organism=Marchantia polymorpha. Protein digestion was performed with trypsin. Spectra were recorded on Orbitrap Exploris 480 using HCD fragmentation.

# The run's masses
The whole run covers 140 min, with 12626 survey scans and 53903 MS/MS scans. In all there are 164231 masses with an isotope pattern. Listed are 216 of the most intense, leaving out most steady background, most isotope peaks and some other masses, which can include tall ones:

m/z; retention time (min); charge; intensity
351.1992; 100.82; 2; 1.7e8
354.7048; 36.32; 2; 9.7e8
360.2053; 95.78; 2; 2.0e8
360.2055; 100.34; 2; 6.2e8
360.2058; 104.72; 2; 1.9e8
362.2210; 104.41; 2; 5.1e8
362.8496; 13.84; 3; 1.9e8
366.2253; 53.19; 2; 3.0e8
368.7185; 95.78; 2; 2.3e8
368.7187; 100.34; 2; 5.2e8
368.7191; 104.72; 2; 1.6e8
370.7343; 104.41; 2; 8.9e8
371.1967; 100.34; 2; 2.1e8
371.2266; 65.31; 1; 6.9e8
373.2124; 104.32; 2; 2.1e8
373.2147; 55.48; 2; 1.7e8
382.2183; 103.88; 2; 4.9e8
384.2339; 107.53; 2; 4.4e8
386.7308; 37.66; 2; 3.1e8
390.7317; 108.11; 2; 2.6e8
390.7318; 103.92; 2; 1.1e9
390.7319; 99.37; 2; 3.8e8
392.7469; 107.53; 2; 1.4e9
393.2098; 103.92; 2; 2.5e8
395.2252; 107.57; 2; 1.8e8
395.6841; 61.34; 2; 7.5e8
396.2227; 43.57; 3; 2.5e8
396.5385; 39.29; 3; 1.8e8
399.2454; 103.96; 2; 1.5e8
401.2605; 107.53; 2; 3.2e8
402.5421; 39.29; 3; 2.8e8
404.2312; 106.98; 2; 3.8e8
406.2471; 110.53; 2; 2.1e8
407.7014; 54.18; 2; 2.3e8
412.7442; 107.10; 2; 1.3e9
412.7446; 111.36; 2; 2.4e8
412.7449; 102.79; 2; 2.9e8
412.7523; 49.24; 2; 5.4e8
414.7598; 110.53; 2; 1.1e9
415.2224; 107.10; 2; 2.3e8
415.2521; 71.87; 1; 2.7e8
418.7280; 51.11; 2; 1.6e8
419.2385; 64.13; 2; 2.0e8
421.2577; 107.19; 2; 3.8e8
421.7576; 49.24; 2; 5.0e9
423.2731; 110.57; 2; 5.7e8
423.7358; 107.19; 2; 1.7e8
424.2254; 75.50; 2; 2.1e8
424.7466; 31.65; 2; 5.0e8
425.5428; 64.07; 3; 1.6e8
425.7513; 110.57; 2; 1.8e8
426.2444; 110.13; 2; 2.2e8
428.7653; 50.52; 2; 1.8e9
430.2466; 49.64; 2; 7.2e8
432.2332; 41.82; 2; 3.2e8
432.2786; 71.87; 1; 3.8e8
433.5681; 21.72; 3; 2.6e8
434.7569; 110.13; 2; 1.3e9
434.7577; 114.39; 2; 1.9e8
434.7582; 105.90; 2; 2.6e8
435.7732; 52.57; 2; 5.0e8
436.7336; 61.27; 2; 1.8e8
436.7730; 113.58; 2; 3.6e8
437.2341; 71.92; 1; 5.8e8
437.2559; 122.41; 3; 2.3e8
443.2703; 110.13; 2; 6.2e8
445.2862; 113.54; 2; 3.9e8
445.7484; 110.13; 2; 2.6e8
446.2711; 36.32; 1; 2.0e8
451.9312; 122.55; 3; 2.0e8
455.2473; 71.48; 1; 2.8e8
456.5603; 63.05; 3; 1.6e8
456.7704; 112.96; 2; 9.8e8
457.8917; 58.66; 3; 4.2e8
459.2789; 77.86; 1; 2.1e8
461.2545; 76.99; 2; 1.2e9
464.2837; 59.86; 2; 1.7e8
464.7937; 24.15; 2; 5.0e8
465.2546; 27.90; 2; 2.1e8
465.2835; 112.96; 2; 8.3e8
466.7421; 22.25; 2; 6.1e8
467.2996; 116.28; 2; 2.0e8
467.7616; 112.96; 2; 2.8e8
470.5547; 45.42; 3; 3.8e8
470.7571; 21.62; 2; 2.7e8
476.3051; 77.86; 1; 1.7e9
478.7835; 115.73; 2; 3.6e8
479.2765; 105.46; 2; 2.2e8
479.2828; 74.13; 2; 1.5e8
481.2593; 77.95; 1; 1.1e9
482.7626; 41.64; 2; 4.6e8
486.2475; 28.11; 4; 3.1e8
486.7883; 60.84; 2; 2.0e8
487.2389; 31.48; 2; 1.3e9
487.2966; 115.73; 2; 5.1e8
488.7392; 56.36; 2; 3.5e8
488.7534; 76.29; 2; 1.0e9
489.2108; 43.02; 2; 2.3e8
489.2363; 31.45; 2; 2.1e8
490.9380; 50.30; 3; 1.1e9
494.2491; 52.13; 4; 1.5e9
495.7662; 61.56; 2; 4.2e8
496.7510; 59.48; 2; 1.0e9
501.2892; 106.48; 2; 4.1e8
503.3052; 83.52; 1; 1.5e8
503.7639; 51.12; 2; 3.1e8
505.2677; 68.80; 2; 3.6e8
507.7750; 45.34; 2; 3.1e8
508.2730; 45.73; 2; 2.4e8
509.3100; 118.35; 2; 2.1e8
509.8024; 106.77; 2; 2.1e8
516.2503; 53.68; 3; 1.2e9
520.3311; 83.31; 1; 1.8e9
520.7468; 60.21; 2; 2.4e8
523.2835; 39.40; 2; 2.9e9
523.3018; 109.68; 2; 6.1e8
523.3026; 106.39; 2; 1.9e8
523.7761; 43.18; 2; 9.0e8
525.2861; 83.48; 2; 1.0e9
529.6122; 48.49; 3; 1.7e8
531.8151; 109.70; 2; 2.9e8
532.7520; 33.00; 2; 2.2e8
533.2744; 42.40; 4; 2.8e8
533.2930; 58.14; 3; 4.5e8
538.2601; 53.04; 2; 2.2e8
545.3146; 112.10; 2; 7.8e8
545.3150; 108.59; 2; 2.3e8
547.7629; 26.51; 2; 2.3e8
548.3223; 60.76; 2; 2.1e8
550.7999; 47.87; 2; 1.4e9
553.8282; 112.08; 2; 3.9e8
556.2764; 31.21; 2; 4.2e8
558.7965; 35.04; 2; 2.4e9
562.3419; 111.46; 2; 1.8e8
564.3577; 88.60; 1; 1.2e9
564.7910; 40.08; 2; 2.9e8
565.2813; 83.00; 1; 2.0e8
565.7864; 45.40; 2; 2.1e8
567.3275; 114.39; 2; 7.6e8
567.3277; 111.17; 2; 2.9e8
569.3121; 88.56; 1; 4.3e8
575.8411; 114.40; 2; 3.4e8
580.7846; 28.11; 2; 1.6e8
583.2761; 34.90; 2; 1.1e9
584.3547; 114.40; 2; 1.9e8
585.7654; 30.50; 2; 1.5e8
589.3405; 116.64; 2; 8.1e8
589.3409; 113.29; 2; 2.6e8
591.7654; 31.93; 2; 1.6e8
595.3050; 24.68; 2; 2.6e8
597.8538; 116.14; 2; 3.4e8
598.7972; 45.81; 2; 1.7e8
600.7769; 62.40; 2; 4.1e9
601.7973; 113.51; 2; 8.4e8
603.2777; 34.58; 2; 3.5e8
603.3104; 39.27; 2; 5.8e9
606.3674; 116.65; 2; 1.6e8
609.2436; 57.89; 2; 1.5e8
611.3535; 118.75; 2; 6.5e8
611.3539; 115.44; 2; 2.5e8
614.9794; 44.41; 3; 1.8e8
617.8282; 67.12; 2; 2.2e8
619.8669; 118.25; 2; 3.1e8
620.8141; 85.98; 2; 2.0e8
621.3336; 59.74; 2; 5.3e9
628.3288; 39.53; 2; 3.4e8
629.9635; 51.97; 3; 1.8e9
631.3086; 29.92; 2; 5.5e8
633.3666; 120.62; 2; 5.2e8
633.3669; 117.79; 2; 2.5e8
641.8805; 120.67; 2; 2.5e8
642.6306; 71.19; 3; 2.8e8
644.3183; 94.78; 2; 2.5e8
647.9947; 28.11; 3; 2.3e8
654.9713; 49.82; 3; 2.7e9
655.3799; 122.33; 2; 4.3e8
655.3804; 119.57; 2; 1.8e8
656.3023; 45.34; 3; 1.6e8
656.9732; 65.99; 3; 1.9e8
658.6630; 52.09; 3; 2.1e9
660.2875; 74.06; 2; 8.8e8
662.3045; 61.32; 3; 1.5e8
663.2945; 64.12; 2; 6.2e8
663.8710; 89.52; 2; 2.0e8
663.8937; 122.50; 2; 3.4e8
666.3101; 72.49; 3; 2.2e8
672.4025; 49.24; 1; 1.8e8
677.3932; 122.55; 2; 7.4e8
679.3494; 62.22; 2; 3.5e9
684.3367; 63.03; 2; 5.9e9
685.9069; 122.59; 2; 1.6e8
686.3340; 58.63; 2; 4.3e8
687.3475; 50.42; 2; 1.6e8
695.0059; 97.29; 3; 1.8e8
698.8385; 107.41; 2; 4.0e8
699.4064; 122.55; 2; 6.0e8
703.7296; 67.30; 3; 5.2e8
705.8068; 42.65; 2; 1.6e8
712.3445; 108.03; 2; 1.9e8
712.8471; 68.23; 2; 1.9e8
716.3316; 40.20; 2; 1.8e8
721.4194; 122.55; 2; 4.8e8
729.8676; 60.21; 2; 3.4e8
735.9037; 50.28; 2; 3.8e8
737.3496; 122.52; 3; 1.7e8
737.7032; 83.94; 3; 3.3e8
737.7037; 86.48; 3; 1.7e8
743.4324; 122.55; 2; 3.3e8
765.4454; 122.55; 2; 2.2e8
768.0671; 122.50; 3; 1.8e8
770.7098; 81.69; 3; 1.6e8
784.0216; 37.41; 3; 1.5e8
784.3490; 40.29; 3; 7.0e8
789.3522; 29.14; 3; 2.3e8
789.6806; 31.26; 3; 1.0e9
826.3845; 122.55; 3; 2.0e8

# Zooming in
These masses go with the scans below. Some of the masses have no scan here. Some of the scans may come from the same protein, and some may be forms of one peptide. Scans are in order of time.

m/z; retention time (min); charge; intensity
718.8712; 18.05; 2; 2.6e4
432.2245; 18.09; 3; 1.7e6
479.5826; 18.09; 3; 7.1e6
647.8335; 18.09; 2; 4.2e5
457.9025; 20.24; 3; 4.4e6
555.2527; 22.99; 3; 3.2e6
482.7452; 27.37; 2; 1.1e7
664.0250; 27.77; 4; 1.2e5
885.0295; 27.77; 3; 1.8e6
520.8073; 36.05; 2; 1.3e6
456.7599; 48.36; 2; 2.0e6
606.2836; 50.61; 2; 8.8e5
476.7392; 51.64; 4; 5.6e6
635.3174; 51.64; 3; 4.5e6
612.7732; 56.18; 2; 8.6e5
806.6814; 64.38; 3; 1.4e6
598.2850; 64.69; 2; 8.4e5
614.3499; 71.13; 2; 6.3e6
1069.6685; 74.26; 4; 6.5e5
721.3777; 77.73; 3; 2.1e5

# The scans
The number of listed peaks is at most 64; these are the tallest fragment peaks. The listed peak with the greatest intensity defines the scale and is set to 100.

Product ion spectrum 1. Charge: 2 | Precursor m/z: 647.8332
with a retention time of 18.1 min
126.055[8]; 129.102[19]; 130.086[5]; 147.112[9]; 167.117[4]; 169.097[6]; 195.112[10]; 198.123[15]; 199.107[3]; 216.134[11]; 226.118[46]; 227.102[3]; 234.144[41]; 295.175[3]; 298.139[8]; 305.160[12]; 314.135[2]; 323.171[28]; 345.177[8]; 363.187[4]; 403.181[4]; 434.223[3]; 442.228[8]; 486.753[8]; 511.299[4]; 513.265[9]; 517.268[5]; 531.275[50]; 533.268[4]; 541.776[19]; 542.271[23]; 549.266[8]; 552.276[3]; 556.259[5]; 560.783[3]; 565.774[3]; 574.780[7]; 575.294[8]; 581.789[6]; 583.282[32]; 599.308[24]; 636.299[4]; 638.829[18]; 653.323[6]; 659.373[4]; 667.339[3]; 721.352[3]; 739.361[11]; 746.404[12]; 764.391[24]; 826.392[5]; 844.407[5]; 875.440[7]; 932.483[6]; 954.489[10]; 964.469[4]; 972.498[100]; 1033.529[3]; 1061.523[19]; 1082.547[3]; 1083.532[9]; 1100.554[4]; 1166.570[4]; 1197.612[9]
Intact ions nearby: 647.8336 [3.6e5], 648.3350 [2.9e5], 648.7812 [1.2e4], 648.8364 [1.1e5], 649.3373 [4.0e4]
Likeliest peptide: PPQPESKPAESK (firm, 99%)
Labelled peaks: 147.112 (y1), 234.144 (y2), 363.187 (y3), 434.223 (y4), 531.275 (y5), 659.373 (y6), 746.404 (y7), 875.440 (y8), 972.498 (y9), 486.753 (y9++), 1100.554 (y10), 1197.612 (y11), 599.308 (y11++), 195.112 (b2), 323.171 (b3), 549.266 (b5), 636.299 (b6), 764.391 (b7), 932.483 (b9), 1061.523 (b10), 574.780 (b11++), 129.102 (y1-H2O), 130.086 (y1-NH3), 216.134 (y2-H2O), 345.177 (y3-H2O), 513.265 (y5-H2O), 954.489 (y9-H2O), 1082.547 (y10-H2O), 1083.532 (y10-NH3), 541.776 (y10-H2O++), 542.271 (y10-NH3++), 305.160 (b3-H2O), 565.774 (b11-H2O++), 167.117 (a2), 295.175 (a3), 1033.529 (a10), 638.829 (precursor-H2O++), 169.097 (internal-PA), 198.123 (internal-PQ-CO), 199.107 (internal-PE-CO), 226.118 (internal-PQ), 227.102 (internal-PE), 298.139 (internal-PAE), 314.135 (internal-PES), 442.228 (internal-PESK), 667.339 (internal-PQPESK)

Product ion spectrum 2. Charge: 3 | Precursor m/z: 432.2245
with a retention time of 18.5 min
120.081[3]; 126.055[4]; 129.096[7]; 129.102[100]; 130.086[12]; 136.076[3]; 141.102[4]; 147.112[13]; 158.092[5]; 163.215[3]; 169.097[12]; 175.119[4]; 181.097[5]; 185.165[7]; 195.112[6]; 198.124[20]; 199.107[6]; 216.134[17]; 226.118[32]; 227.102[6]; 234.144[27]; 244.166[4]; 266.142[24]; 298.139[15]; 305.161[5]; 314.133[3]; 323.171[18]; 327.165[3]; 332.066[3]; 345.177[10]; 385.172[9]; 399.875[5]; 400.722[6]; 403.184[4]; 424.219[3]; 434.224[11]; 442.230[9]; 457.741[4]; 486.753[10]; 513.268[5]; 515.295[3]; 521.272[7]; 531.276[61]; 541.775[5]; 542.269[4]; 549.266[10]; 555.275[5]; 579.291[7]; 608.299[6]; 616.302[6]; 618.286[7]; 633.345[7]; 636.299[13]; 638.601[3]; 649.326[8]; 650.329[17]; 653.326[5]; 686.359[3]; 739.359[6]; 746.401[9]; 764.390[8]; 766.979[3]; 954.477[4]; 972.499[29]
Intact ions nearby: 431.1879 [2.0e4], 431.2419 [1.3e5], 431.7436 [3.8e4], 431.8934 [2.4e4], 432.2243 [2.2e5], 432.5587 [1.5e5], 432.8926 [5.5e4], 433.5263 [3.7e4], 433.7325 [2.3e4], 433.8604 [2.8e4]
The same neutral mass as scan 1, in a different charge state and at about the same time. Recurring here: scan 1's b7, y1, y2, y4, y5, y7, y9 and y9++.
Likeliest peptide: PPQPESKPAESK (firm, 99%)
Labelled peaks: 147.112 (y1), 234.144 (y2), 434.224 (y4), 531.276 (y5), 266.142 (y5++), 746.401 (y7), 972.499 (y9), 486.753 (y9++), 399.875 (y11+++), 195.112 (b2), 323.171 (b3), 549.266 (b5), 636.299 (b6), 764.390 (b7), 129.102 (y1-H2O), 130.086 (y1-NH3), 216.134 (y2-H2O), 345.177 (y3-H2O), 513.268 (y5-H2O), 541.775 (y10-H2O++), 542.269 (y10-NH3++), 305.161 (b3-H2O), 618.286 (b6-H2O), 457.741 (b9-H2O++), 521.272 (a5), 608.299 (a6), 141.102 (internal-PA-CO), 169.097 (internal-PA), 198.124 (internal-PQ-CO), 199.107 (internal-PE-CO), 226.118 (internal-PQ), 227.102 (internal-PE), 298.139 (internal-PAE), 314.133 (internal-PES), 385.172 (internal-PAES), 442.230 (internal-PESK)

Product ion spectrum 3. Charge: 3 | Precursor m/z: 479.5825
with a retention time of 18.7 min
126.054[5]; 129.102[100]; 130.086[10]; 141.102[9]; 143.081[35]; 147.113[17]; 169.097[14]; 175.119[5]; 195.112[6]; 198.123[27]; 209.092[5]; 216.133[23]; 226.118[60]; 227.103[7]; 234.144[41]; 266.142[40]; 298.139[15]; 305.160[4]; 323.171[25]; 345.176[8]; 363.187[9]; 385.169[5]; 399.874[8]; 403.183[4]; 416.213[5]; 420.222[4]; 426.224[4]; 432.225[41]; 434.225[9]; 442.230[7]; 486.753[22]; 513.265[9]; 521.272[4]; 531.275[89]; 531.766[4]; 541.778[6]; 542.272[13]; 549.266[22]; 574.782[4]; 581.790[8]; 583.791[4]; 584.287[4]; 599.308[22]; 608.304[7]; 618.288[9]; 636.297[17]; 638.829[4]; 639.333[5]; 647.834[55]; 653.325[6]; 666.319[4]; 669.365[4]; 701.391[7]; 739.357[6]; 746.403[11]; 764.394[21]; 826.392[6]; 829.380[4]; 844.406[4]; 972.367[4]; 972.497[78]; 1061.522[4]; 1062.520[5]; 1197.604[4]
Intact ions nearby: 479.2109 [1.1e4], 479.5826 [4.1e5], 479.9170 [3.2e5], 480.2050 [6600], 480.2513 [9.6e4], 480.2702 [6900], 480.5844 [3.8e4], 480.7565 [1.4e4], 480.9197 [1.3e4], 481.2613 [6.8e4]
Against scan 1, the neutral mass is about 142.07 Da heavier. The two peak together, so the shorter may have broken off the longer in the ion source. Recurring here: scan 1's y3, y4, y5, y7, y9, y9++, y11 and y11++.
Likeliest peptide: AAPPQPESKPAESK (firm, 99%)
Labelled peaks: 147.113 (y1), 234.144 (y2), 363.187 (y3), 434.225 (y4), 531.275 (y5), 266.142 (y5++), 746.403 (y7), 972.497 (y9), 486.753 (y9++), 1197.604 (y11), 599.308 (y11++), 399.874 (y11+++), 647.834 (y12++), 432.225 (y12+++), 143.081 (b2), 129.102 (y1-H2O), 130.086 (y1-NH3), 216.133 (y2-H2O), 345.176 (y3-H2O), 416.213 (y4-H2O), 513.265 (y5-H2O), 541.778 (y10-H2O++), 542.272 (y10-NH3++), 638.829 (y12-H2O++), 141.102 (internal-AP-CO), 169.097 (internal-AP), 195.112 (internal-PP), 198.123 (internal-PQ-CO), 209.092 (internal-PE-H2O), 226.118 (internal-PQ), 227.103 (internal-PE), 298.139 (internal-PAE), 323.171 (internal-PPQ), 385.169 (internal-PAES), 420.222 (internal-PPQP), 442.230 (internal-PESK), 549.266 (internal-PPQPE), 636.297 (internal-PPQPES), 639.333 (y12-H2O++ 13C)

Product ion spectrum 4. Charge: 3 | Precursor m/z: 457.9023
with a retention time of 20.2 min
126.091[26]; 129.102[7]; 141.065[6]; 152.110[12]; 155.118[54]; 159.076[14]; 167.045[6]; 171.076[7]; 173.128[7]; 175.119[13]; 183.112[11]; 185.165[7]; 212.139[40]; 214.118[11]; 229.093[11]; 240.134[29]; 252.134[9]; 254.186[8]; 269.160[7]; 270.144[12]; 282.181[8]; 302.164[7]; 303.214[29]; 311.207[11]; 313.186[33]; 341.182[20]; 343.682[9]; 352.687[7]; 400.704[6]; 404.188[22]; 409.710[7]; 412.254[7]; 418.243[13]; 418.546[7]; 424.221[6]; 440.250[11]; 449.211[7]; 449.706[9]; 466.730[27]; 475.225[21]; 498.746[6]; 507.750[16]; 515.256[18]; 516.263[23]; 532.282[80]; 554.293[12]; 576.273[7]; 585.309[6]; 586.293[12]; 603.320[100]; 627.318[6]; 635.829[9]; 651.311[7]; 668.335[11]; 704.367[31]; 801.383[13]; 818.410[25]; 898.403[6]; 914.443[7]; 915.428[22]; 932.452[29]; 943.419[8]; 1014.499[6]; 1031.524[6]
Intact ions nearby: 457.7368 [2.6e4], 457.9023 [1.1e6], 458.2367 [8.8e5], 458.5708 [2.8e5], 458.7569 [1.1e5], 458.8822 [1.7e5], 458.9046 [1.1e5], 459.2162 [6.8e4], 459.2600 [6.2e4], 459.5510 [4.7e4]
Likeliest peptide: none found

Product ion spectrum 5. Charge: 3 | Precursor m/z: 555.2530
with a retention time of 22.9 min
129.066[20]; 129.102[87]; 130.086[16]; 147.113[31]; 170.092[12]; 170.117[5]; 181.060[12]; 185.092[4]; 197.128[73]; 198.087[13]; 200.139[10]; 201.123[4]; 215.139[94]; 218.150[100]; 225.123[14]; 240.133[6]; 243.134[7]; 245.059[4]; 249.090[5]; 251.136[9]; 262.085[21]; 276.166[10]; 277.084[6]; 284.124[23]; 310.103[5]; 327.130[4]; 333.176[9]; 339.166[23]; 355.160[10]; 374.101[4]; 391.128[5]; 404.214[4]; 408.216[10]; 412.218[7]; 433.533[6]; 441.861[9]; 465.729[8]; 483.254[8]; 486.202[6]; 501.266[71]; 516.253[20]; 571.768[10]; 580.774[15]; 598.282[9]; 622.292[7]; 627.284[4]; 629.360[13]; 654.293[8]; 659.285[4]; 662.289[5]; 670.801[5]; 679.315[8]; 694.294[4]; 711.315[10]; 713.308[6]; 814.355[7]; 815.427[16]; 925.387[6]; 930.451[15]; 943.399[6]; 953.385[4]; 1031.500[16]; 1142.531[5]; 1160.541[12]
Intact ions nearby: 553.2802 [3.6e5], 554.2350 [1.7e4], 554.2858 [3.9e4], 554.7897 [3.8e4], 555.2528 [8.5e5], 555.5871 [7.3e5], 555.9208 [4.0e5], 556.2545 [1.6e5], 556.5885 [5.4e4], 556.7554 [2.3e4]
Likeliest peptide: EINM[Oxidation]ETDGEKPADAK (firm, 99%)
Labelled peaks: 147.113 (y1), 218.150 (y2), 333.176 (y3), 404.214 (y4), 501.266 (y5), 251.136 (y5++), 629.360 (y6), 815.427 (y8), 408.216 (y8++), 930.451 (y9), 465.729 (y9++), 1031.500 (y10), 516.253 (y10++), 1160.541 (y11), 580.774 (y11++), 654.293 (y12++), 711.315 (y13++), 243.134 (b2), 129.102 (y1-H2O), 130.086 (y1-NH3), 200.139 (y2-H2O), 201.123 (y2-NH3), 483.254 (y5-H2O), 1142.531 (y11-H2O), 571.768 (y11-H2O++), 622.292 (y12-CH4SO++), 679.315 (y13-CH4SO++), 225.123 (b2-H2O), 339.166 (b3-H2O), 486.202 (b4-H2O), 215.139 (a2), 249.090 (internal-M[Oxidation]E-CO), 262.085 (internal-NM[Oxidation]), 277.084 (internal-M[Oxidation]E), 284.124 (internal-PAD), 355.160 (internal-PADA), 391.128 (internal-NM[Oxidation]E), 412.218 (internal-GEKP)

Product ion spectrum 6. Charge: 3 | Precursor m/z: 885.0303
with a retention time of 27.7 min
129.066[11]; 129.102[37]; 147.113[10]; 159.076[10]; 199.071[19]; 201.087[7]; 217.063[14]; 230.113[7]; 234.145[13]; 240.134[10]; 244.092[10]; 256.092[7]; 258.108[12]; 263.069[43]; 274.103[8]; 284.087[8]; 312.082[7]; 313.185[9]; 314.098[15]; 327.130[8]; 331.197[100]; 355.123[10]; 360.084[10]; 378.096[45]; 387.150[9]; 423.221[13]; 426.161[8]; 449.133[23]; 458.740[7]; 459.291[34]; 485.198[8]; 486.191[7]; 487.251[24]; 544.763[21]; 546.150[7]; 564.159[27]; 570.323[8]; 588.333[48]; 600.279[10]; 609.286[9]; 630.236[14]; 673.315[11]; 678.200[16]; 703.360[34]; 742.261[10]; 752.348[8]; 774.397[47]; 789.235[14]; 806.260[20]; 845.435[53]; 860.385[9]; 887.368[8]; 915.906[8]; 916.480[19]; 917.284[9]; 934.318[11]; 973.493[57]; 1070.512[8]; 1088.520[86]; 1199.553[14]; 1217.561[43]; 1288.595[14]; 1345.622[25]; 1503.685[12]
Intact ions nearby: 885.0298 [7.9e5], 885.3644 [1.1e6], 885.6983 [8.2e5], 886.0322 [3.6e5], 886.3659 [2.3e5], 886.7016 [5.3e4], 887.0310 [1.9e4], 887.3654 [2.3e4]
Likeliest peptide: M[Oxidation]DDADNQQTDGTGAEN[Deamidated]GAAADEKPSK (firm, 99%)
Labelled peaks: 147.113 (y1), 234.145 (y2), 331.197 (y3), 459.291 (y4), 588.333 (y5), 703.360 (y6), 774.397 (y7), 845.435 (y8), 423.221 (y8++), 916.480 (y9), 458.740 (y9++), 973.493 (y10), 487.251 (y10++), 1088.520 (y11), 544.763 (y11++), 1217.561 (y12), 609.286 (y12++), 1288.595 (y13), 1345.622 (y14), 673.315 (y14++), 1503.685 (y16), 752.348 (y16++), 860.385 (y18++), 263.069 (b2), 378.096 (b3), 449.133 (b4), 564.159 (b5), 678.200 (b6), 806.260 (b7), 934.318 (b8), 129.102 (y1-H2O), 313.185 (y3-H2O), 570.323 (y5-H2O), 1070.512 (y11-H2O), 1199.553 (y12-H2O), 600.279 (y12-H2O++), 915.906 (y19-NH3++), 199.071 (b2-CH4SO), 314.098 (b3-CH4SO), 360.084 (b3-H2O), 546.150 (b5-H2O), 742.261 (b7-CH4SO), 789.235 (b7-NH3), 917.284 (b8-NH3), 129.066 (internal-GA), 159.076 (internal-GT), 201.087 (internal-AE), 230.113 (internal-QT), 244.092 (internal-N[Deamidated]GA), 256.092 (internal-TDG-H2O), 258.108 (internal-GAE), 274.103 (internal-TDG), 387.150 (internal-AADE), 486.191 (internal-DNQQ)

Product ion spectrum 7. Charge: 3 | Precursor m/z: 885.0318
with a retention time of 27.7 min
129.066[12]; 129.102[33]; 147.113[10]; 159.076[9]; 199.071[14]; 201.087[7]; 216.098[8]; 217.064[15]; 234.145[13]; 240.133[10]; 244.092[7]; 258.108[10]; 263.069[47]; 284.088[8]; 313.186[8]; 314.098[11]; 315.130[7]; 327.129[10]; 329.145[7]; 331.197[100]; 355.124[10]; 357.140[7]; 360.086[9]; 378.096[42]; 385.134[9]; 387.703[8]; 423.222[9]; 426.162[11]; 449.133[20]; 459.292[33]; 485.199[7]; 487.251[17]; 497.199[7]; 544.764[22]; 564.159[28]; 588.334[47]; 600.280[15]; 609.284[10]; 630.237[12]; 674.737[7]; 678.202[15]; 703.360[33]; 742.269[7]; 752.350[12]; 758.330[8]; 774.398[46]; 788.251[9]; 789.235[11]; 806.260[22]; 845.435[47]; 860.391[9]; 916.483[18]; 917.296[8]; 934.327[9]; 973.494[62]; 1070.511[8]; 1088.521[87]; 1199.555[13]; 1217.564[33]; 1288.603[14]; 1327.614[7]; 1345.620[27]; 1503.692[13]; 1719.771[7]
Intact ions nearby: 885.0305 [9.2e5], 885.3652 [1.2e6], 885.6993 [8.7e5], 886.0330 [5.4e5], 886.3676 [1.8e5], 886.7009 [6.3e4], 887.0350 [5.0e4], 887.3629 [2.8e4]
Same precursor as scan 6 and at about the same time. Recurring here: scan 6's y11++, y12, y12++, y13, y14, y16, y16++ and y18++.
Likeliest peptide: M[Oxidation]DDADNQQTDGTGAEN[Deamidated]GAAADEKPSK (firm, 99%)
Labelled peaks: 147.113 (y1), 234.145 (y2), 331.197 (y3), 459.292 (y4), 588.334 (y5), 703.360 (y6), 774.398 (y7), 387.703 (y7++), 845.435 (y8), 423.222 (y8++), 973.494 (y10), 487.251 (y10++), 1088.521 (y11), 544.764 (y11++), 1217.564 (y12), 609.284 (y12++), 1288.603 (y13), 1345.620 (y14), 1503.692 (y16), 752.350 (y16++), 1719.771 (y18), 860.391 (y18++), 263.069 (b2), 378.096 (b3), 449.133 (b4), 564.159 (b5), 678.202 (b6), 806.260 (b7), 934.327 (b8), 129.102 (y1-H2O), 313.186 (y3-H2O), 1070.511 (y11-H2O), 1199.555 (y12-H2O), 600.280 (y12-H2O++), 1327.614 (y14-H2O), 199.071 (b2-CH4SO), 314.098 (b3-CH4SO), 360.086 (b3-H2O), 385.134 (b4-CH4SO), 788.251 (b7-H2O), 789.235 (b7-NH3), 917.296 (b8-NH3), 129.066 (internal-GA), 159.076 (internal-GT), 201.087 (internal-AE), 216.098 (internal-GTG), 244.092 (internal-N[Deamidated]GA), 258.108 (internal-GAE), 315.130 (internal-N[Deamidated]GAA), 329.145 (internal-AAAD)

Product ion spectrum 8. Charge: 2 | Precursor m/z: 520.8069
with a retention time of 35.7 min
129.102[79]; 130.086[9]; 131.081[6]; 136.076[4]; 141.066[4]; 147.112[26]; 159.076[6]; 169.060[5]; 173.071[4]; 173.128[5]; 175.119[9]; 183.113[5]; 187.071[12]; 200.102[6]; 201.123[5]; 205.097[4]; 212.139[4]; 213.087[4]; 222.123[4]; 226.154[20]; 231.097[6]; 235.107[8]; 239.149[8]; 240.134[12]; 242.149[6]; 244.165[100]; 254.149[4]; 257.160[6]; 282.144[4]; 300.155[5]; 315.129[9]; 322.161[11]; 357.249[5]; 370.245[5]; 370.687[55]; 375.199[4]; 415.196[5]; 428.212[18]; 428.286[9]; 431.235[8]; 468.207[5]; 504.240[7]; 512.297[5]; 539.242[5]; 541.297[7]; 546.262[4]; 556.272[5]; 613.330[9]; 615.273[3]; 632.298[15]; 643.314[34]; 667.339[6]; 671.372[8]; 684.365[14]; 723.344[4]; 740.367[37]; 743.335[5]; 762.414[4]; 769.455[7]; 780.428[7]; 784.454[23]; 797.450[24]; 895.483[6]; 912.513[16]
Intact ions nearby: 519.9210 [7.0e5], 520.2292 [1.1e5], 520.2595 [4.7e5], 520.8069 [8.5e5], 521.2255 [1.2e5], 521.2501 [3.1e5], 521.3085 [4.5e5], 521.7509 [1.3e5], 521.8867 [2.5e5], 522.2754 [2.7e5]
Likeliest peptide: KQLQDALPK (firm, 99%)
Labelled peaks: 147.112 (y1), 244.165 (y2), 357.249 (y3), 428.286 (y4), 671.372 (y6), 784.454 (y7), 912.513 (y8), 257.160 (b2), 370.245 (b3), 613.330 (b5), 684.365 (b6), 797.450 (b7), 129.102 (y1-H2O), 130.086 (y1-NH3), 226.154 (y2-H2O), 895.483 (y8-NH3), 239.149 (b2-H2O), 240.134 (b2-NH3), 667.339 (b6-NH3), 780.428 (b7-NH3), 769.455 (a7), 512.297 (precursor-NH3++), 300.155 (internal-DAL), 315.129 (internal-QDA), 428.212 (internal-LQDA)

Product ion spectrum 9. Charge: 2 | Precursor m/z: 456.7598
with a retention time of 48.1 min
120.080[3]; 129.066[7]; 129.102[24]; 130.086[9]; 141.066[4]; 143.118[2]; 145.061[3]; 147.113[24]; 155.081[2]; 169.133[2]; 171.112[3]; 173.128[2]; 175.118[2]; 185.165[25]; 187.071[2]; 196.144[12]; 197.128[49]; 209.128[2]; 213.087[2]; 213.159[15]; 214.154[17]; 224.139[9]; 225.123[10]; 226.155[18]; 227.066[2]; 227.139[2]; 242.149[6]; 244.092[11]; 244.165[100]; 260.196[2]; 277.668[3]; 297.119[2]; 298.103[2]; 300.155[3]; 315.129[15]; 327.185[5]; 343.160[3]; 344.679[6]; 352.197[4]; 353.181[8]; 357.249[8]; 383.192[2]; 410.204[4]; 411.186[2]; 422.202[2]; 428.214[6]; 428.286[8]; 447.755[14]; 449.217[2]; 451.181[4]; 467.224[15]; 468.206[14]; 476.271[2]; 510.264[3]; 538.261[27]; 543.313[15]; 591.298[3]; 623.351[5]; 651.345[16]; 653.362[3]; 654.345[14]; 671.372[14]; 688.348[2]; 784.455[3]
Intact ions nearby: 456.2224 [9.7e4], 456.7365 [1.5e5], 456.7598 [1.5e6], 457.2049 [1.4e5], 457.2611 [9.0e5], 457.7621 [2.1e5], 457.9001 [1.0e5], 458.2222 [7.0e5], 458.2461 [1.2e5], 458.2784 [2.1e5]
Relative to scan 8, this peptide measures about 128.09 Da lighter. Shared peaks include that scan's y1, y2, y3, y4, y6 and y7. Moved by the same mass: that scan's b3 to 242.149 (b2 here).
Likeliest peptide: QLQDALPK (firm, 99%)
Labelled peaks: 147.113 (y1), 244.165 (y2), 357.249 (y3), 428.286 (y4), 543.313 (y5), 671.372 (y6), 784.455 (y7), 242.149 (b2), 129.102 (y1-H2O), 130.086 (y1-NH3), 226.155 (y2-H2O), 227.139 (y2-NH3), 653.362 (y6-H2O), 654.345 (y6-NH3), 327.185 (y6-H2O++), 224.139 (b2-H2O), 225.123 (b2-NH3), 352.197 (b3-H2O), 353.181 (b3-NH3), 467.224 (b4-H2O), 468.206 (b4-NH3), 538.261 (b5-H2O), 651.345 (b6-H2O), 214.154 (a2), 447.755 (precursor-H2O++), 187.071 (internal-DA), 244.092 (internal-QD), 300.155 (internal-DAL), 315.129 (internal-QDA), 428.214 (internal-LQDA)

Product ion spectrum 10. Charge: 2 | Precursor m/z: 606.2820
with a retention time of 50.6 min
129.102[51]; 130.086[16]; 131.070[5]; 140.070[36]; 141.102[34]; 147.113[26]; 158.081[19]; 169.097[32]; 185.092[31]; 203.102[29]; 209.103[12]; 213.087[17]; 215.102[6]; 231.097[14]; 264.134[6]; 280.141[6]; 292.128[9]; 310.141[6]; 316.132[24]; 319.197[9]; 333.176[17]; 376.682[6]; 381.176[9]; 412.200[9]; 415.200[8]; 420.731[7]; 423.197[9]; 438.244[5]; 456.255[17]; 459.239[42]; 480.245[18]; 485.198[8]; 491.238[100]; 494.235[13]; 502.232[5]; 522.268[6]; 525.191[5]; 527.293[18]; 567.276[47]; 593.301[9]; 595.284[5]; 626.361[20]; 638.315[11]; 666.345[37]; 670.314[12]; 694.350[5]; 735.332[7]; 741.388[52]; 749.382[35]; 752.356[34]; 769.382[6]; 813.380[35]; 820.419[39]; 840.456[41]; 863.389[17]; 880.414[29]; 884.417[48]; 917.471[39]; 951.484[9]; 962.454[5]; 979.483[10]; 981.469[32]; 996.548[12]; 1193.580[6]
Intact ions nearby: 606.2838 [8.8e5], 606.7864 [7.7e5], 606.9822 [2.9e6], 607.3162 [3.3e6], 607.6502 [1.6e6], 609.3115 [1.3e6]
Likeliest peptide: ETPAM[Oxidation]VSFGEK (firm, 99%)
Labelled peaks: 147.113 (y1), 333.176 (y3), 480.245 (y4), 567.276 (y5), 666.345 (y6), 813.380 (y7), 884.417 (y8), 981.469 (y9), 491.238 (y9++), 231.097 (b2), 129.102 (y1-H2O), 130.086 (y1-NH3), 749.382 (y7-CH4SO), 820.419 (y8-CH4SO), 917.471 (y9-CH4SO), 459.239 (y9-CH4SO++), 213.087 (b2-H2O), 310.141 (b3-H2O), 381.176 (b4-H2O), 203.102 (a2), 292.128 (internal-SFG), 316.132 (internal-PAM[Oxidation]), 415.200 (internal-PAM[Oxidation]V), 502.232 (internal-PAM[Oxidation]VS)

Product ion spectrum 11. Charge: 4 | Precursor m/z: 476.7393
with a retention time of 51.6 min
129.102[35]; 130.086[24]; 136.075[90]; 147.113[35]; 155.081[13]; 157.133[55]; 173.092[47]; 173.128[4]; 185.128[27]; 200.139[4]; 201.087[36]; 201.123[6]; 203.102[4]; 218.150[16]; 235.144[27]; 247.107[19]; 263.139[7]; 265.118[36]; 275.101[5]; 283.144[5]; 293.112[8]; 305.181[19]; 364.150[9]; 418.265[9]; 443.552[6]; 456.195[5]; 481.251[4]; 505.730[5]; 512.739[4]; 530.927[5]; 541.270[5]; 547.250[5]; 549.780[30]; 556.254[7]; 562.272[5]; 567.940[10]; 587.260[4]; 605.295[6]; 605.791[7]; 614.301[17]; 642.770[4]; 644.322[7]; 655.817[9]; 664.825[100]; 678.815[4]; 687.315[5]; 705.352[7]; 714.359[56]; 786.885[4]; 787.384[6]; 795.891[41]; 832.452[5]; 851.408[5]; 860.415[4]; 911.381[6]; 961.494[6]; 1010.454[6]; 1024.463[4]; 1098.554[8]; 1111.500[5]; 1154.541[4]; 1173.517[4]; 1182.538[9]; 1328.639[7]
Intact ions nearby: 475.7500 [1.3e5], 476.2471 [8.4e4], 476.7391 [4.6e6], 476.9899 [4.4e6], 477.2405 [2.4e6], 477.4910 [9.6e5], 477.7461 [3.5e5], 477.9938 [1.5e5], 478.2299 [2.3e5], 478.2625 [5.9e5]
Likeliest peptide: LAEYVTEHEREELSAK (firm, 99%)
Labelled peaks: 147.113 (y1), 218.150 (y2), 305.181 (y3), 418.265 (y4), 832.452 (y7), 961.494 (y8), 481.251 (y8++), 1098.554 (y9), 549.780 (y9++), 614.301 (y10++), 1328.639 (y11), 664.825 (y11++), 443.552 (y11+++), 714.359 (y12++), 795.891 (y13++), 530.927 (y13+++), 860.415 (y14++), 185.128 (b2), 129.102 (y1-H2O), 130.086 (y1-NH3), 200.139 (y2-H2O), 201.123 (y2-NH3), 541.270 (y9-NH3++), 605.295 (y10-H2O++), 655.817 (y11-H2O++), 705.352 (y12-H2O++), 786.885 (y13-H2O++), 787.384 (y13-NH3++), 851.408 (y14-H2O++), 605.791 (b10-H2O++), 157.133 (a2), 173.092 (internal-AE-CO), 201.087 (internal-AE), 235.144 (internal-YV-CO), 263.139 (internal-YV), 265.118 (internal-EY-CO), 275.101 (internal-EY-H2O), 293.112 (internal-EY), 364.150 (internal-AEY), 136.075 (Imm-Y)

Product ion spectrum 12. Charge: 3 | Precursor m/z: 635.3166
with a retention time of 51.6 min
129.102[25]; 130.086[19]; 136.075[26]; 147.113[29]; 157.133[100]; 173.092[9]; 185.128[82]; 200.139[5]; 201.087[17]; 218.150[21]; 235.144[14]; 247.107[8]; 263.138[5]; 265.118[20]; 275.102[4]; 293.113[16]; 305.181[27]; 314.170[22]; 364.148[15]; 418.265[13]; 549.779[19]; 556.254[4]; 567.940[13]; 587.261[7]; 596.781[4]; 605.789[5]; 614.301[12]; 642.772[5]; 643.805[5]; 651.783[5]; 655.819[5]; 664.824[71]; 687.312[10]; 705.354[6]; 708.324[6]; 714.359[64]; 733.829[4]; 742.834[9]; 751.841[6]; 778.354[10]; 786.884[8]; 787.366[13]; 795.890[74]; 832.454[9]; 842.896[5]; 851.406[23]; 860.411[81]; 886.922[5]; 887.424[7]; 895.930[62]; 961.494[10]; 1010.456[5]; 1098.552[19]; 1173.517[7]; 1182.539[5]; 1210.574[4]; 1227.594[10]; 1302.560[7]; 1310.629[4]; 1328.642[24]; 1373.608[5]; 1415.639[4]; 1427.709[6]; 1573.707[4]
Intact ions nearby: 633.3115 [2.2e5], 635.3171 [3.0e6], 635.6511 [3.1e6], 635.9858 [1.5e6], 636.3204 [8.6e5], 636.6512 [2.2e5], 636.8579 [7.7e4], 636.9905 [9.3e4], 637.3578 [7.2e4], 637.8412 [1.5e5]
Same neutral mass as scan 11, in a different charge state and at about the same time. Shared peaks include scan 11's y9, y9++, y10++, y11, y11++, y12++, y13++ and y14++.
Likeliest peptide: LAEYVTEHEREELSAK (firm, 99%)
Labelled peaks: 147.113 (y1), 218.150 (y2), 305.181 (y3), 418.265 (y4), 832.454 (y7), 961.494 (y8), 1098.552 (y9), 549.779 (y9++), 1227.594 (y10), 614.301 (y10++), 1328.642 (y11), 664.824 (y11++), 1427.709 (y12), 714.359 (y12++), 795.890 (y13++), 860.411 (y14++), 895.930 (y15++), 185.128 (b2), 314.170 (b3), 129.102 (y1-H2O), 130.086 (y1-NH3), 200.139 (y2-H2O), 1310.629 (y11-H2O), 655.819 (y11-H2O++), 705.354 (y12-H2O++), 786.884 (y13-H2O++), 851.406 (y14-H2O++), 886.922 (y15-H2O++), 887.424 (y15-NH3++), 1210.574 (b10-H2O), 605.789 (b10-H2O++), 157.133 (a2), 173.092 (internal-AE-CO), 201.087 (internal-AE), 235.144 (internal-YV-CO), 263.138 (internal-YV), 265.118 (internal-EY-CO), 275.102 (internal-EY-H2O), 293.113 (internal-EY), 364.148 (internal-AEY), 136.075 (Imm-Y)

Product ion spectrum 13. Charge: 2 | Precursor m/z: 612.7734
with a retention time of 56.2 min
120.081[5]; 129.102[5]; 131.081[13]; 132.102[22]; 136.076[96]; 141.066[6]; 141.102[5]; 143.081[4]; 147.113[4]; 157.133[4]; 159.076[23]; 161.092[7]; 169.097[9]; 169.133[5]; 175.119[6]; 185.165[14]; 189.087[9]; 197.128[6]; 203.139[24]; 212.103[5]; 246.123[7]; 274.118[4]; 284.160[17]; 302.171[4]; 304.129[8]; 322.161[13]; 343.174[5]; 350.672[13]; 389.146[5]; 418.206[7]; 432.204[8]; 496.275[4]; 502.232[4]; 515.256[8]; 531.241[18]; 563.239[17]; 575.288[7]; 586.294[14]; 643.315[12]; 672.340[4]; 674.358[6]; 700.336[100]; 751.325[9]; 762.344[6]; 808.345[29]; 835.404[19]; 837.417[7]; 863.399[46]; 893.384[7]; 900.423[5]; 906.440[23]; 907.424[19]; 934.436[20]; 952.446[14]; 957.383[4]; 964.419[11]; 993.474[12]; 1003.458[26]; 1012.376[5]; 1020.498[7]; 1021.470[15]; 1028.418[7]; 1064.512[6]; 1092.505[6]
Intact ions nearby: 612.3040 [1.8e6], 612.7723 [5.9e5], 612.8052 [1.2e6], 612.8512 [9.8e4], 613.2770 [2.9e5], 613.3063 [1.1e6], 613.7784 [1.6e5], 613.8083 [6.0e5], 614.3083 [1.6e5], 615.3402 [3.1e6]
Likeliest peptide: VPAMM[Oxidation]ELM[Oxidation]DR (speculative, 35%); else VPAM[Oxidation]M[Oxidation]ELMDR (speculative, 30%); else VPAM[Oxidation]MELM[Oxidation]DR (speculative, 25%)
Labelled peaks, taking the likeliest candidate: 175.119 (y1), 957.383 (y7), 1028.418 (y8), 563.239 (y9++), 197.128 (b2), 762.344 (y6-CH4SO), 893.384 (y7-CH4SO), 964.419 (y8-CH4SO), 531.241 (y9-CH4SO++), 169.133 (a2)

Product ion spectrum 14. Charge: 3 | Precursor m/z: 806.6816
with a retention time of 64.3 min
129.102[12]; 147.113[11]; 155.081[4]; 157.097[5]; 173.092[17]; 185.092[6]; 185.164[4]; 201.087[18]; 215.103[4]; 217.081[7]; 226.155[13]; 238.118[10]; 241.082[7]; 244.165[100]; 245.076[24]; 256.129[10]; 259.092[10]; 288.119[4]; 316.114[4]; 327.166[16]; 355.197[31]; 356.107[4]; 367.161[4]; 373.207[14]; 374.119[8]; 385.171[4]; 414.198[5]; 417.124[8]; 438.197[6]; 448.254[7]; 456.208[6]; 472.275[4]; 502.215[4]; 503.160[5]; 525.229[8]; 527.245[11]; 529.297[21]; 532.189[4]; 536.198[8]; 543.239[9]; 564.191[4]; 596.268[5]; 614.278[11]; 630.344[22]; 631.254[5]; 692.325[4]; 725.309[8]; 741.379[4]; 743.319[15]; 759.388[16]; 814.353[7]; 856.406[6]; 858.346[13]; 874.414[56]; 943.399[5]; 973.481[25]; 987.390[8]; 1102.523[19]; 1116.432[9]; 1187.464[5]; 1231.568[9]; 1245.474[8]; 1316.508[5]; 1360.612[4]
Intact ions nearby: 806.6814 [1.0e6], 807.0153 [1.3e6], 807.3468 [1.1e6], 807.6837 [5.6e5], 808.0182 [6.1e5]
Likeliest peptide: AEPSAASEAEDEEEVDETGVEPK (firm, 99%)
Labelled peaks: 147.113 (y1), 244.165 (y2), 373.207 (y3), 472.275 (y4), 529.297 (y5), 630.344 (y6), 759.388 (y7), 874.414 (y8), 973.481 (y9), 1102.523 (y10), 1231.568 (y11), 1360.612 (y12), 201.087 (b2), 385.171 (b4), 456.208 (b5), 527.245 (b6), 614.278 (b7), 743.319 (b8), 814.353 (b9), 943.399 (b10), 1187.464 (b12), 1316.508 (b13), 129.102 (y1-H2O), 226.155 (y2-H2O), 355.197 (y3-H2O), 741.379 (y7-H2O), 856.406 (y8-H2O), 367.161 (b4-H2O), 438.197 (b5-H2O), 596.268 (b7-H2O), 725.309 (b8-H2O), 173.092 (a2), 157.097 (internal-GV), 185.092 (internal-PS), 215.103 (internal-VD), 217.081 (internal-SE), 238.118 (internal-PSA-H2O), 241.082 (internal-EE-H2O), 245.076 (internal-ED), 256.129 (internal-PSA), 259.092 (internal-EE), 288.119 (internal-ASE), 316.114 (internal-AED), 327.166 (internal-PSAA), 356.107 (internal-EDE-H2O), 374.119 (internal-EDE), 414.198 (internal-PSAAS), 503.160 (internal-EDEE), 543.239 (internal-PSAASE)

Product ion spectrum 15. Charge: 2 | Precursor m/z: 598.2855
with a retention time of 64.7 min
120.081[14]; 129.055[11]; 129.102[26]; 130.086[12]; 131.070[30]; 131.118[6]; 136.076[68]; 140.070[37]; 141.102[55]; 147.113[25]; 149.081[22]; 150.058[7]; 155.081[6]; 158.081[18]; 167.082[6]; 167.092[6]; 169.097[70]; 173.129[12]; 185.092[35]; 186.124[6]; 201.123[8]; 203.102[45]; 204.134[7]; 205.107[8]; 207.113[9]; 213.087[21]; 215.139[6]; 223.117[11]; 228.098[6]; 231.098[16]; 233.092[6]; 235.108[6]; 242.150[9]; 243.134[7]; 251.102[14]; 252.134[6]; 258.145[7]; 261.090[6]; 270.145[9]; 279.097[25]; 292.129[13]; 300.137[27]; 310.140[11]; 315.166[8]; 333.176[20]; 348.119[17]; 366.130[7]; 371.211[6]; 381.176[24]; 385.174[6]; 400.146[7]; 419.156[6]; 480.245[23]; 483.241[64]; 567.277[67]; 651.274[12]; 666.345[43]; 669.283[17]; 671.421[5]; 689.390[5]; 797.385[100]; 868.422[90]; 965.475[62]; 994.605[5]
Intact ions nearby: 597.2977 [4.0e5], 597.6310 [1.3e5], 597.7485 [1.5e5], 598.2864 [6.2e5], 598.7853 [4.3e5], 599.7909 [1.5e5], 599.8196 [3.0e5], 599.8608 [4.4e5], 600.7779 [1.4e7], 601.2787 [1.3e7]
Compared with scan 10, the neutral mass is about 15.99 Da lighter. Recurring here: that scan's b2, y1, y3, y4, y5 and y6. Shifted by that mass, divided by the ion's charge: that scan's y7 to 797.385, y8 to 868.422, y9 to 965.475, y9++ to 483.241.
Likeliest peptide: ETPAMVSFGEK (firm, 99%)
Labelled peaks: 147.113 (y1), 333.176 (y3), 480.245 (y4), 567.277 (y5), 666.345 (y6), 797.385 (y7), 868.422 (y8), 965.475 (y9), 483.241 (y9++), 231.098 (b2), 129.102 (y1-H2O), 130.086 (y1-NH3), 258.145 (y2-H2O), 315.166 (y3-H2O), 213.087 (b2-H2O), 310.140 (b3-H2O), 381.176 (b4-H2O), 203.102 (a2), 141.102 (internal-PA-CO), 169.097 (internal-PA), 207.113 (internal-SF-CO), 235.108 (internal-SF), 252.134 (internal-TPA-H2O), 270.145 (internal-TPA), 292.129 (internal-SFG), 300.137 (internal-PAM), 120.081 (Imm-F)

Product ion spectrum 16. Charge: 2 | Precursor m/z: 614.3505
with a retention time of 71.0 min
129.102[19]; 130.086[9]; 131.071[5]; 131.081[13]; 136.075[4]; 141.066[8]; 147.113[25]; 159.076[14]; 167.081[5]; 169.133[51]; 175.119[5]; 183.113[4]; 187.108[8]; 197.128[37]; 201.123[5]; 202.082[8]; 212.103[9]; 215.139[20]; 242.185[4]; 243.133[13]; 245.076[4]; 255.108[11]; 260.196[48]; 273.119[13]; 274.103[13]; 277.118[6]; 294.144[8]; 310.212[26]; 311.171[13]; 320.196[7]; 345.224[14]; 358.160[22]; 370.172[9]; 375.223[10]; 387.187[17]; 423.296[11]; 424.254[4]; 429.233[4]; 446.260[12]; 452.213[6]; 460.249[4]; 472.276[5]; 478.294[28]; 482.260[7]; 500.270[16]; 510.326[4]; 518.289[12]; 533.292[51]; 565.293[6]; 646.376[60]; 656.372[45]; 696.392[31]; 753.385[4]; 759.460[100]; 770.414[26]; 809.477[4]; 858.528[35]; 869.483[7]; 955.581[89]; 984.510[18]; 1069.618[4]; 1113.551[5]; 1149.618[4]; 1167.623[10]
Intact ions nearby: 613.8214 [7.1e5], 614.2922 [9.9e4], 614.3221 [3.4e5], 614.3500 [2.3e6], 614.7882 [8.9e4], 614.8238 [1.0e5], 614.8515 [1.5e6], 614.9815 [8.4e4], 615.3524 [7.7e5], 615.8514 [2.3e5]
Likeliest peptide: ASNPVLLSADIK (firm, 99%)
Labelled peaks: 147.113 (y1), 260.196 (y2), 375.223 (y3), 446.260 (y4), 533.292 (y5), 646.376 (y6), 759.460 (y7), 858.528 (y8), 955.581 (y9), 478.294 (y9++), 1069.618 (y10), 159.076 (b2), 273.119 (b3), 370.172 (b4), 129.102 (y1-H2O), 130.086 (y1-NH3), 242.185 (y2-H2O), 429.233 (y4-NH3), 141.066 (b2-H2O), 255.108 (b3-H2O), 452.213 (b5-NH3), 565.293 (b6-NH3), 131.081 (a2), 169.133 (internal-PV-CO), 183.113 (internal-LS-H2O), 197.128 (internal-PV), 201.123 (internal-LS), 202.082 (internal-SN), 212.103 (internal-NP), 274.103 (internal-SAD), 310.212 (internal-PVL), 311.171 (internal-NPV), 387.187 (internal-LSAD), 423.296 (internal-PVLL), 424.254 (internal-NPVL), 510.326 (internal-PVLLS)
Likely interfering peptide: LEDVNPVDLGR [z=2] - 175.119 (y1), 243.133 (b2), 345.224 (y3), 358.160 (b3), 460.249 (y4), 656.372 (y6), 770.414 (y7), 869.483 (y8), 984.510 (y9), 1113.551 (y10)

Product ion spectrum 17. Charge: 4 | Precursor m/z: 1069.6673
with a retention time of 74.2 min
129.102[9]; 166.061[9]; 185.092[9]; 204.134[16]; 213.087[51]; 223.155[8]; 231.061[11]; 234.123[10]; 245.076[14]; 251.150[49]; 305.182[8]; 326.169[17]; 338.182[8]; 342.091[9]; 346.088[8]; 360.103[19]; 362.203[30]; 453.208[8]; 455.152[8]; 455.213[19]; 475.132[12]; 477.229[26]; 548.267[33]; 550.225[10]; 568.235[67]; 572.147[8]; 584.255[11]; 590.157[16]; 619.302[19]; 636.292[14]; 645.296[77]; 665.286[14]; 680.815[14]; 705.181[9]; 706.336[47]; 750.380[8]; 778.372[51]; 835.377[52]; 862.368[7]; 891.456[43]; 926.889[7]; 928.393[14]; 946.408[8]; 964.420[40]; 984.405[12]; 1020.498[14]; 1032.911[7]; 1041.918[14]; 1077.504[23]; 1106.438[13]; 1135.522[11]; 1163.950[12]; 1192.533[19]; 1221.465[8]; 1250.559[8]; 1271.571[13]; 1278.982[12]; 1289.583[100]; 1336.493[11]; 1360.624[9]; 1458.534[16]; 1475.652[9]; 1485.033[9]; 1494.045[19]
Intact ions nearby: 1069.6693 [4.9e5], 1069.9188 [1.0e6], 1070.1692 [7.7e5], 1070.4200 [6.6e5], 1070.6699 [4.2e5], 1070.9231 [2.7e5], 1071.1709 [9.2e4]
Likeliest peptide: LHSDDPIIEDDKDDDEDDEDDDDEDAPDLEESAADGTGK (firm, 99%)
Labelled peaks: 204.134 (y2), 305.182 (y3), 362.203 (y4), 477.229 (y5), 548.267 (y6), 619.302 (y7), 706.336 (y8), 835.377 (y9), 964.420 (y10), 1077.504 (y11), 1192.533 (y12), 1289.583 (y13), 645.296 (y13++), 1360.624 (y14), 680.815 (y14++), 1475.652 (y15), 1032.911 (y20++), 251.150 (b2), 338.182 (b3), 453.208 (b4), 568.235 (b5), 665.286 (b6), 778.372 (b7), 891.456 (b8), 1020.498 (b9), 1135.522 (b10), 1250.559 (b11), 862.368 (b15++), 926.889 (b16++), 984.405 (b17++), 1041.918 (b18++), 1106.438 (b19++), 1163.950 (b20++), 1221.465 (b21++), 1278.982 (b22++), 1336.493 (b23++), 1458.534 (b25++), 1494.045 (b26++), 129.102 (y1-H2O), 946.408 (y10-H2O), 1271.571 (y13-H2O), 636.292 (y13-H2O++), 550.225 (b5-H2O), 1485.033 (b26-H2O++), 223.155 (a2), 750.380 (a7), 185.092 (internal-DP-CO), 213.087 (internal-DP), 231.061 (internal-DD), 245.076 (internal-ED), 326.169 (internal-DPI), 342.091 (internal-EDD-H2O), 346.088 (internal-DDD), 360.103 (internal-EDD), 455.152 (internal-HSDD), 455.213 (internal-PDLE), 475.132 (internal-DDDE), 584.255 (internal-PDLEE)

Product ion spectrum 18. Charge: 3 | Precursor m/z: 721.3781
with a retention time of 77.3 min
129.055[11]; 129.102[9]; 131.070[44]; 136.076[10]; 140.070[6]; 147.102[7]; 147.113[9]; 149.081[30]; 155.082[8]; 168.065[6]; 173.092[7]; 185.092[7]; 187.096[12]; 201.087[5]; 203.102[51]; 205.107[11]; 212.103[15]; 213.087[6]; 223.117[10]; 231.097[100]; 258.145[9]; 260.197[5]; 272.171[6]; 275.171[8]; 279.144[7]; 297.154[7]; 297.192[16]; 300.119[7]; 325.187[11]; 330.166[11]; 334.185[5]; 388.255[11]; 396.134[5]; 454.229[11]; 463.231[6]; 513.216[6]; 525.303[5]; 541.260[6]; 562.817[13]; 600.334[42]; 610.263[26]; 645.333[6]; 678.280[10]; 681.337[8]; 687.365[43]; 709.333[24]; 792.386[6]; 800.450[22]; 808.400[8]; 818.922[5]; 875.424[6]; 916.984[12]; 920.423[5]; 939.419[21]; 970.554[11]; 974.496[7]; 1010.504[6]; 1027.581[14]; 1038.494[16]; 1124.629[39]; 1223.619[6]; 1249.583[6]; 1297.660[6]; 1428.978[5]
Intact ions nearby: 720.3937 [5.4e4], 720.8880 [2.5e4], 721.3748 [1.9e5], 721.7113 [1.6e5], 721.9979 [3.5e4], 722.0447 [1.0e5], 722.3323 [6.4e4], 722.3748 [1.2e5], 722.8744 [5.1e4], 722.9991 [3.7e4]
Likeliest peptide: TEVPVHEM[Oxidation]VPGGLLSPDLQK (firm, 99%)
Labelled peaks: 147.113 (y1), 275.171 (y2), 388.255 (y3), 600.334 (y5), 687.365 (y6), 800.450 (y7), 970.554 (y9), 1027.581 (y10), 1124.629 (y11), 562.817 (y11++), 818.922 (y15++), 916.984 (y17++), 231.097 (b2), 330.166 (b3), 792.386 (b7), 939.419 (b8), 1038.494 (b9), 1249.583 (b12), 129.102 (y1-H2O), 258.145 (y2-NH3), 213.087 (b2-H2O), 645.333 (b6-H2O), 875.424 (b8-CH4SO), 974.496 (b9-CH4SO), 203.102 (a2), 155.082 (internal-PG), 185.092 (internal-SP), 212.103 (internal-PGG), 300.119 (internal-SPD), 325.187 (internal-PGGL), 334.185 (internal-PVH), 454.229 (internal-PDLQ), 463.231 (internal-PVHE), 513.216 (internal-VHEM[Oxidation]), 525.303 (internal-PGGLLS), 610.263 (internal-PVHEM[Oxidation]), 709.333 (internal-PVHEM[Oxidation]V)

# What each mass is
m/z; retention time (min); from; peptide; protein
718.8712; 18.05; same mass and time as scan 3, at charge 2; AAPPQPESKPAESK; Uncharacterized protein (A0A176VHK3)
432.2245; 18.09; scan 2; PPQPESKPAESK; Uncharacterized protein (A0A176VHK3)
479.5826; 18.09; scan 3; AAPPQPESKPAESK; Uncharacterized protein (A0A176VHK3)
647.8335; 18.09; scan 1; PPQPESKPAESK; Uncharacterized protein (A0A176VHK3)
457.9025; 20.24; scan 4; not assigned; -
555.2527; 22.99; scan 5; EINM[Oxidation]ETDGEKPADAK; Uncharacterized protein (A0A176VHK3)
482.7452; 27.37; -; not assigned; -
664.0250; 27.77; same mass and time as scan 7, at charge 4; M[Oxidation]DDADNQQTDGTGAEN[Deamidated]GAAADEKPSK; Uncharacterized protein (A0A176VHK3)
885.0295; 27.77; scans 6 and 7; M[Oxidation]DDADNQQTDGTGAEN[Deamidated]GAAADEKPSK; Uncharacterized protein (A0A176VHK3)
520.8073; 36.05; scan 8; KQLQDALPK; Uncharacterized protein (A0A176VHK3)
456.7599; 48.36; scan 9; QLQDALPK; Uncharacterized protein (A0A176VHK3)
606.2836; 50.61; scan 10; ETPAM[Oxidation]VSFGEK; Uncharacterized protein (A0A176VHK3)
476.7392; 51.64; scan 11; LAEYVTEHEREELSAK; Uncharacterized protein (A0A176VHK3)
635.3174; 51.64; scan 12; LAEYVTEHEREELSAK; Uncharacterized protein (A0A176VHK3)
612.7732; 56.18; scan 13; VPAMM[Oxidation]ELM[Oxidation]DR (site uncertain); Uncharacterized protein (A0A176VHK3)
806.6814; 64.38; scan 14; AEPSAASEAEDEEEVDETGVEPK; NAC-A/B domain-containing protein (A0A176W222)
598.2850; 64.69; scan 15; ETPAMVSFGEK; Uncharacterized protein (A0A176VHK3)
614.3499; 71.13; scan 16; ASNPVLLSADIK; Uncharacterized protein (A0A176VHK3)
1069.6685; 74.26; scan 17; LHSDDPIIEDDKDDDEDDEDDDDEDAPDLEESAADGTGK; NAC-A/B domain-containing protein (A0A176W222)
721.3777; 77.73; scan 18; TEVPVHEM[Oxidation]VPGGLLSPDLQK; Uncharacterized protein (A0A176VHK3)

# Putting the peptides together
- Scans 1, 2, 3, 5, 6, 7, 8, 9, 10, 11, 12, 13, 15, 16 and 18: 11 peptides of Uncharacterized protein (AXG93_209s1180, A0A176VHK3). These scans cover residues 34-44, 521-561, 579-598, 638-653, 698-707, 748-768 and 792-805 of its 842 residues.
- Scans 14 and 17: 2 peptides of NAC-A/B domain-containing protein (AXG93_1406s1270, A0A176W222). These scans cover residues 18-56 and 145-167 of its 205 residues.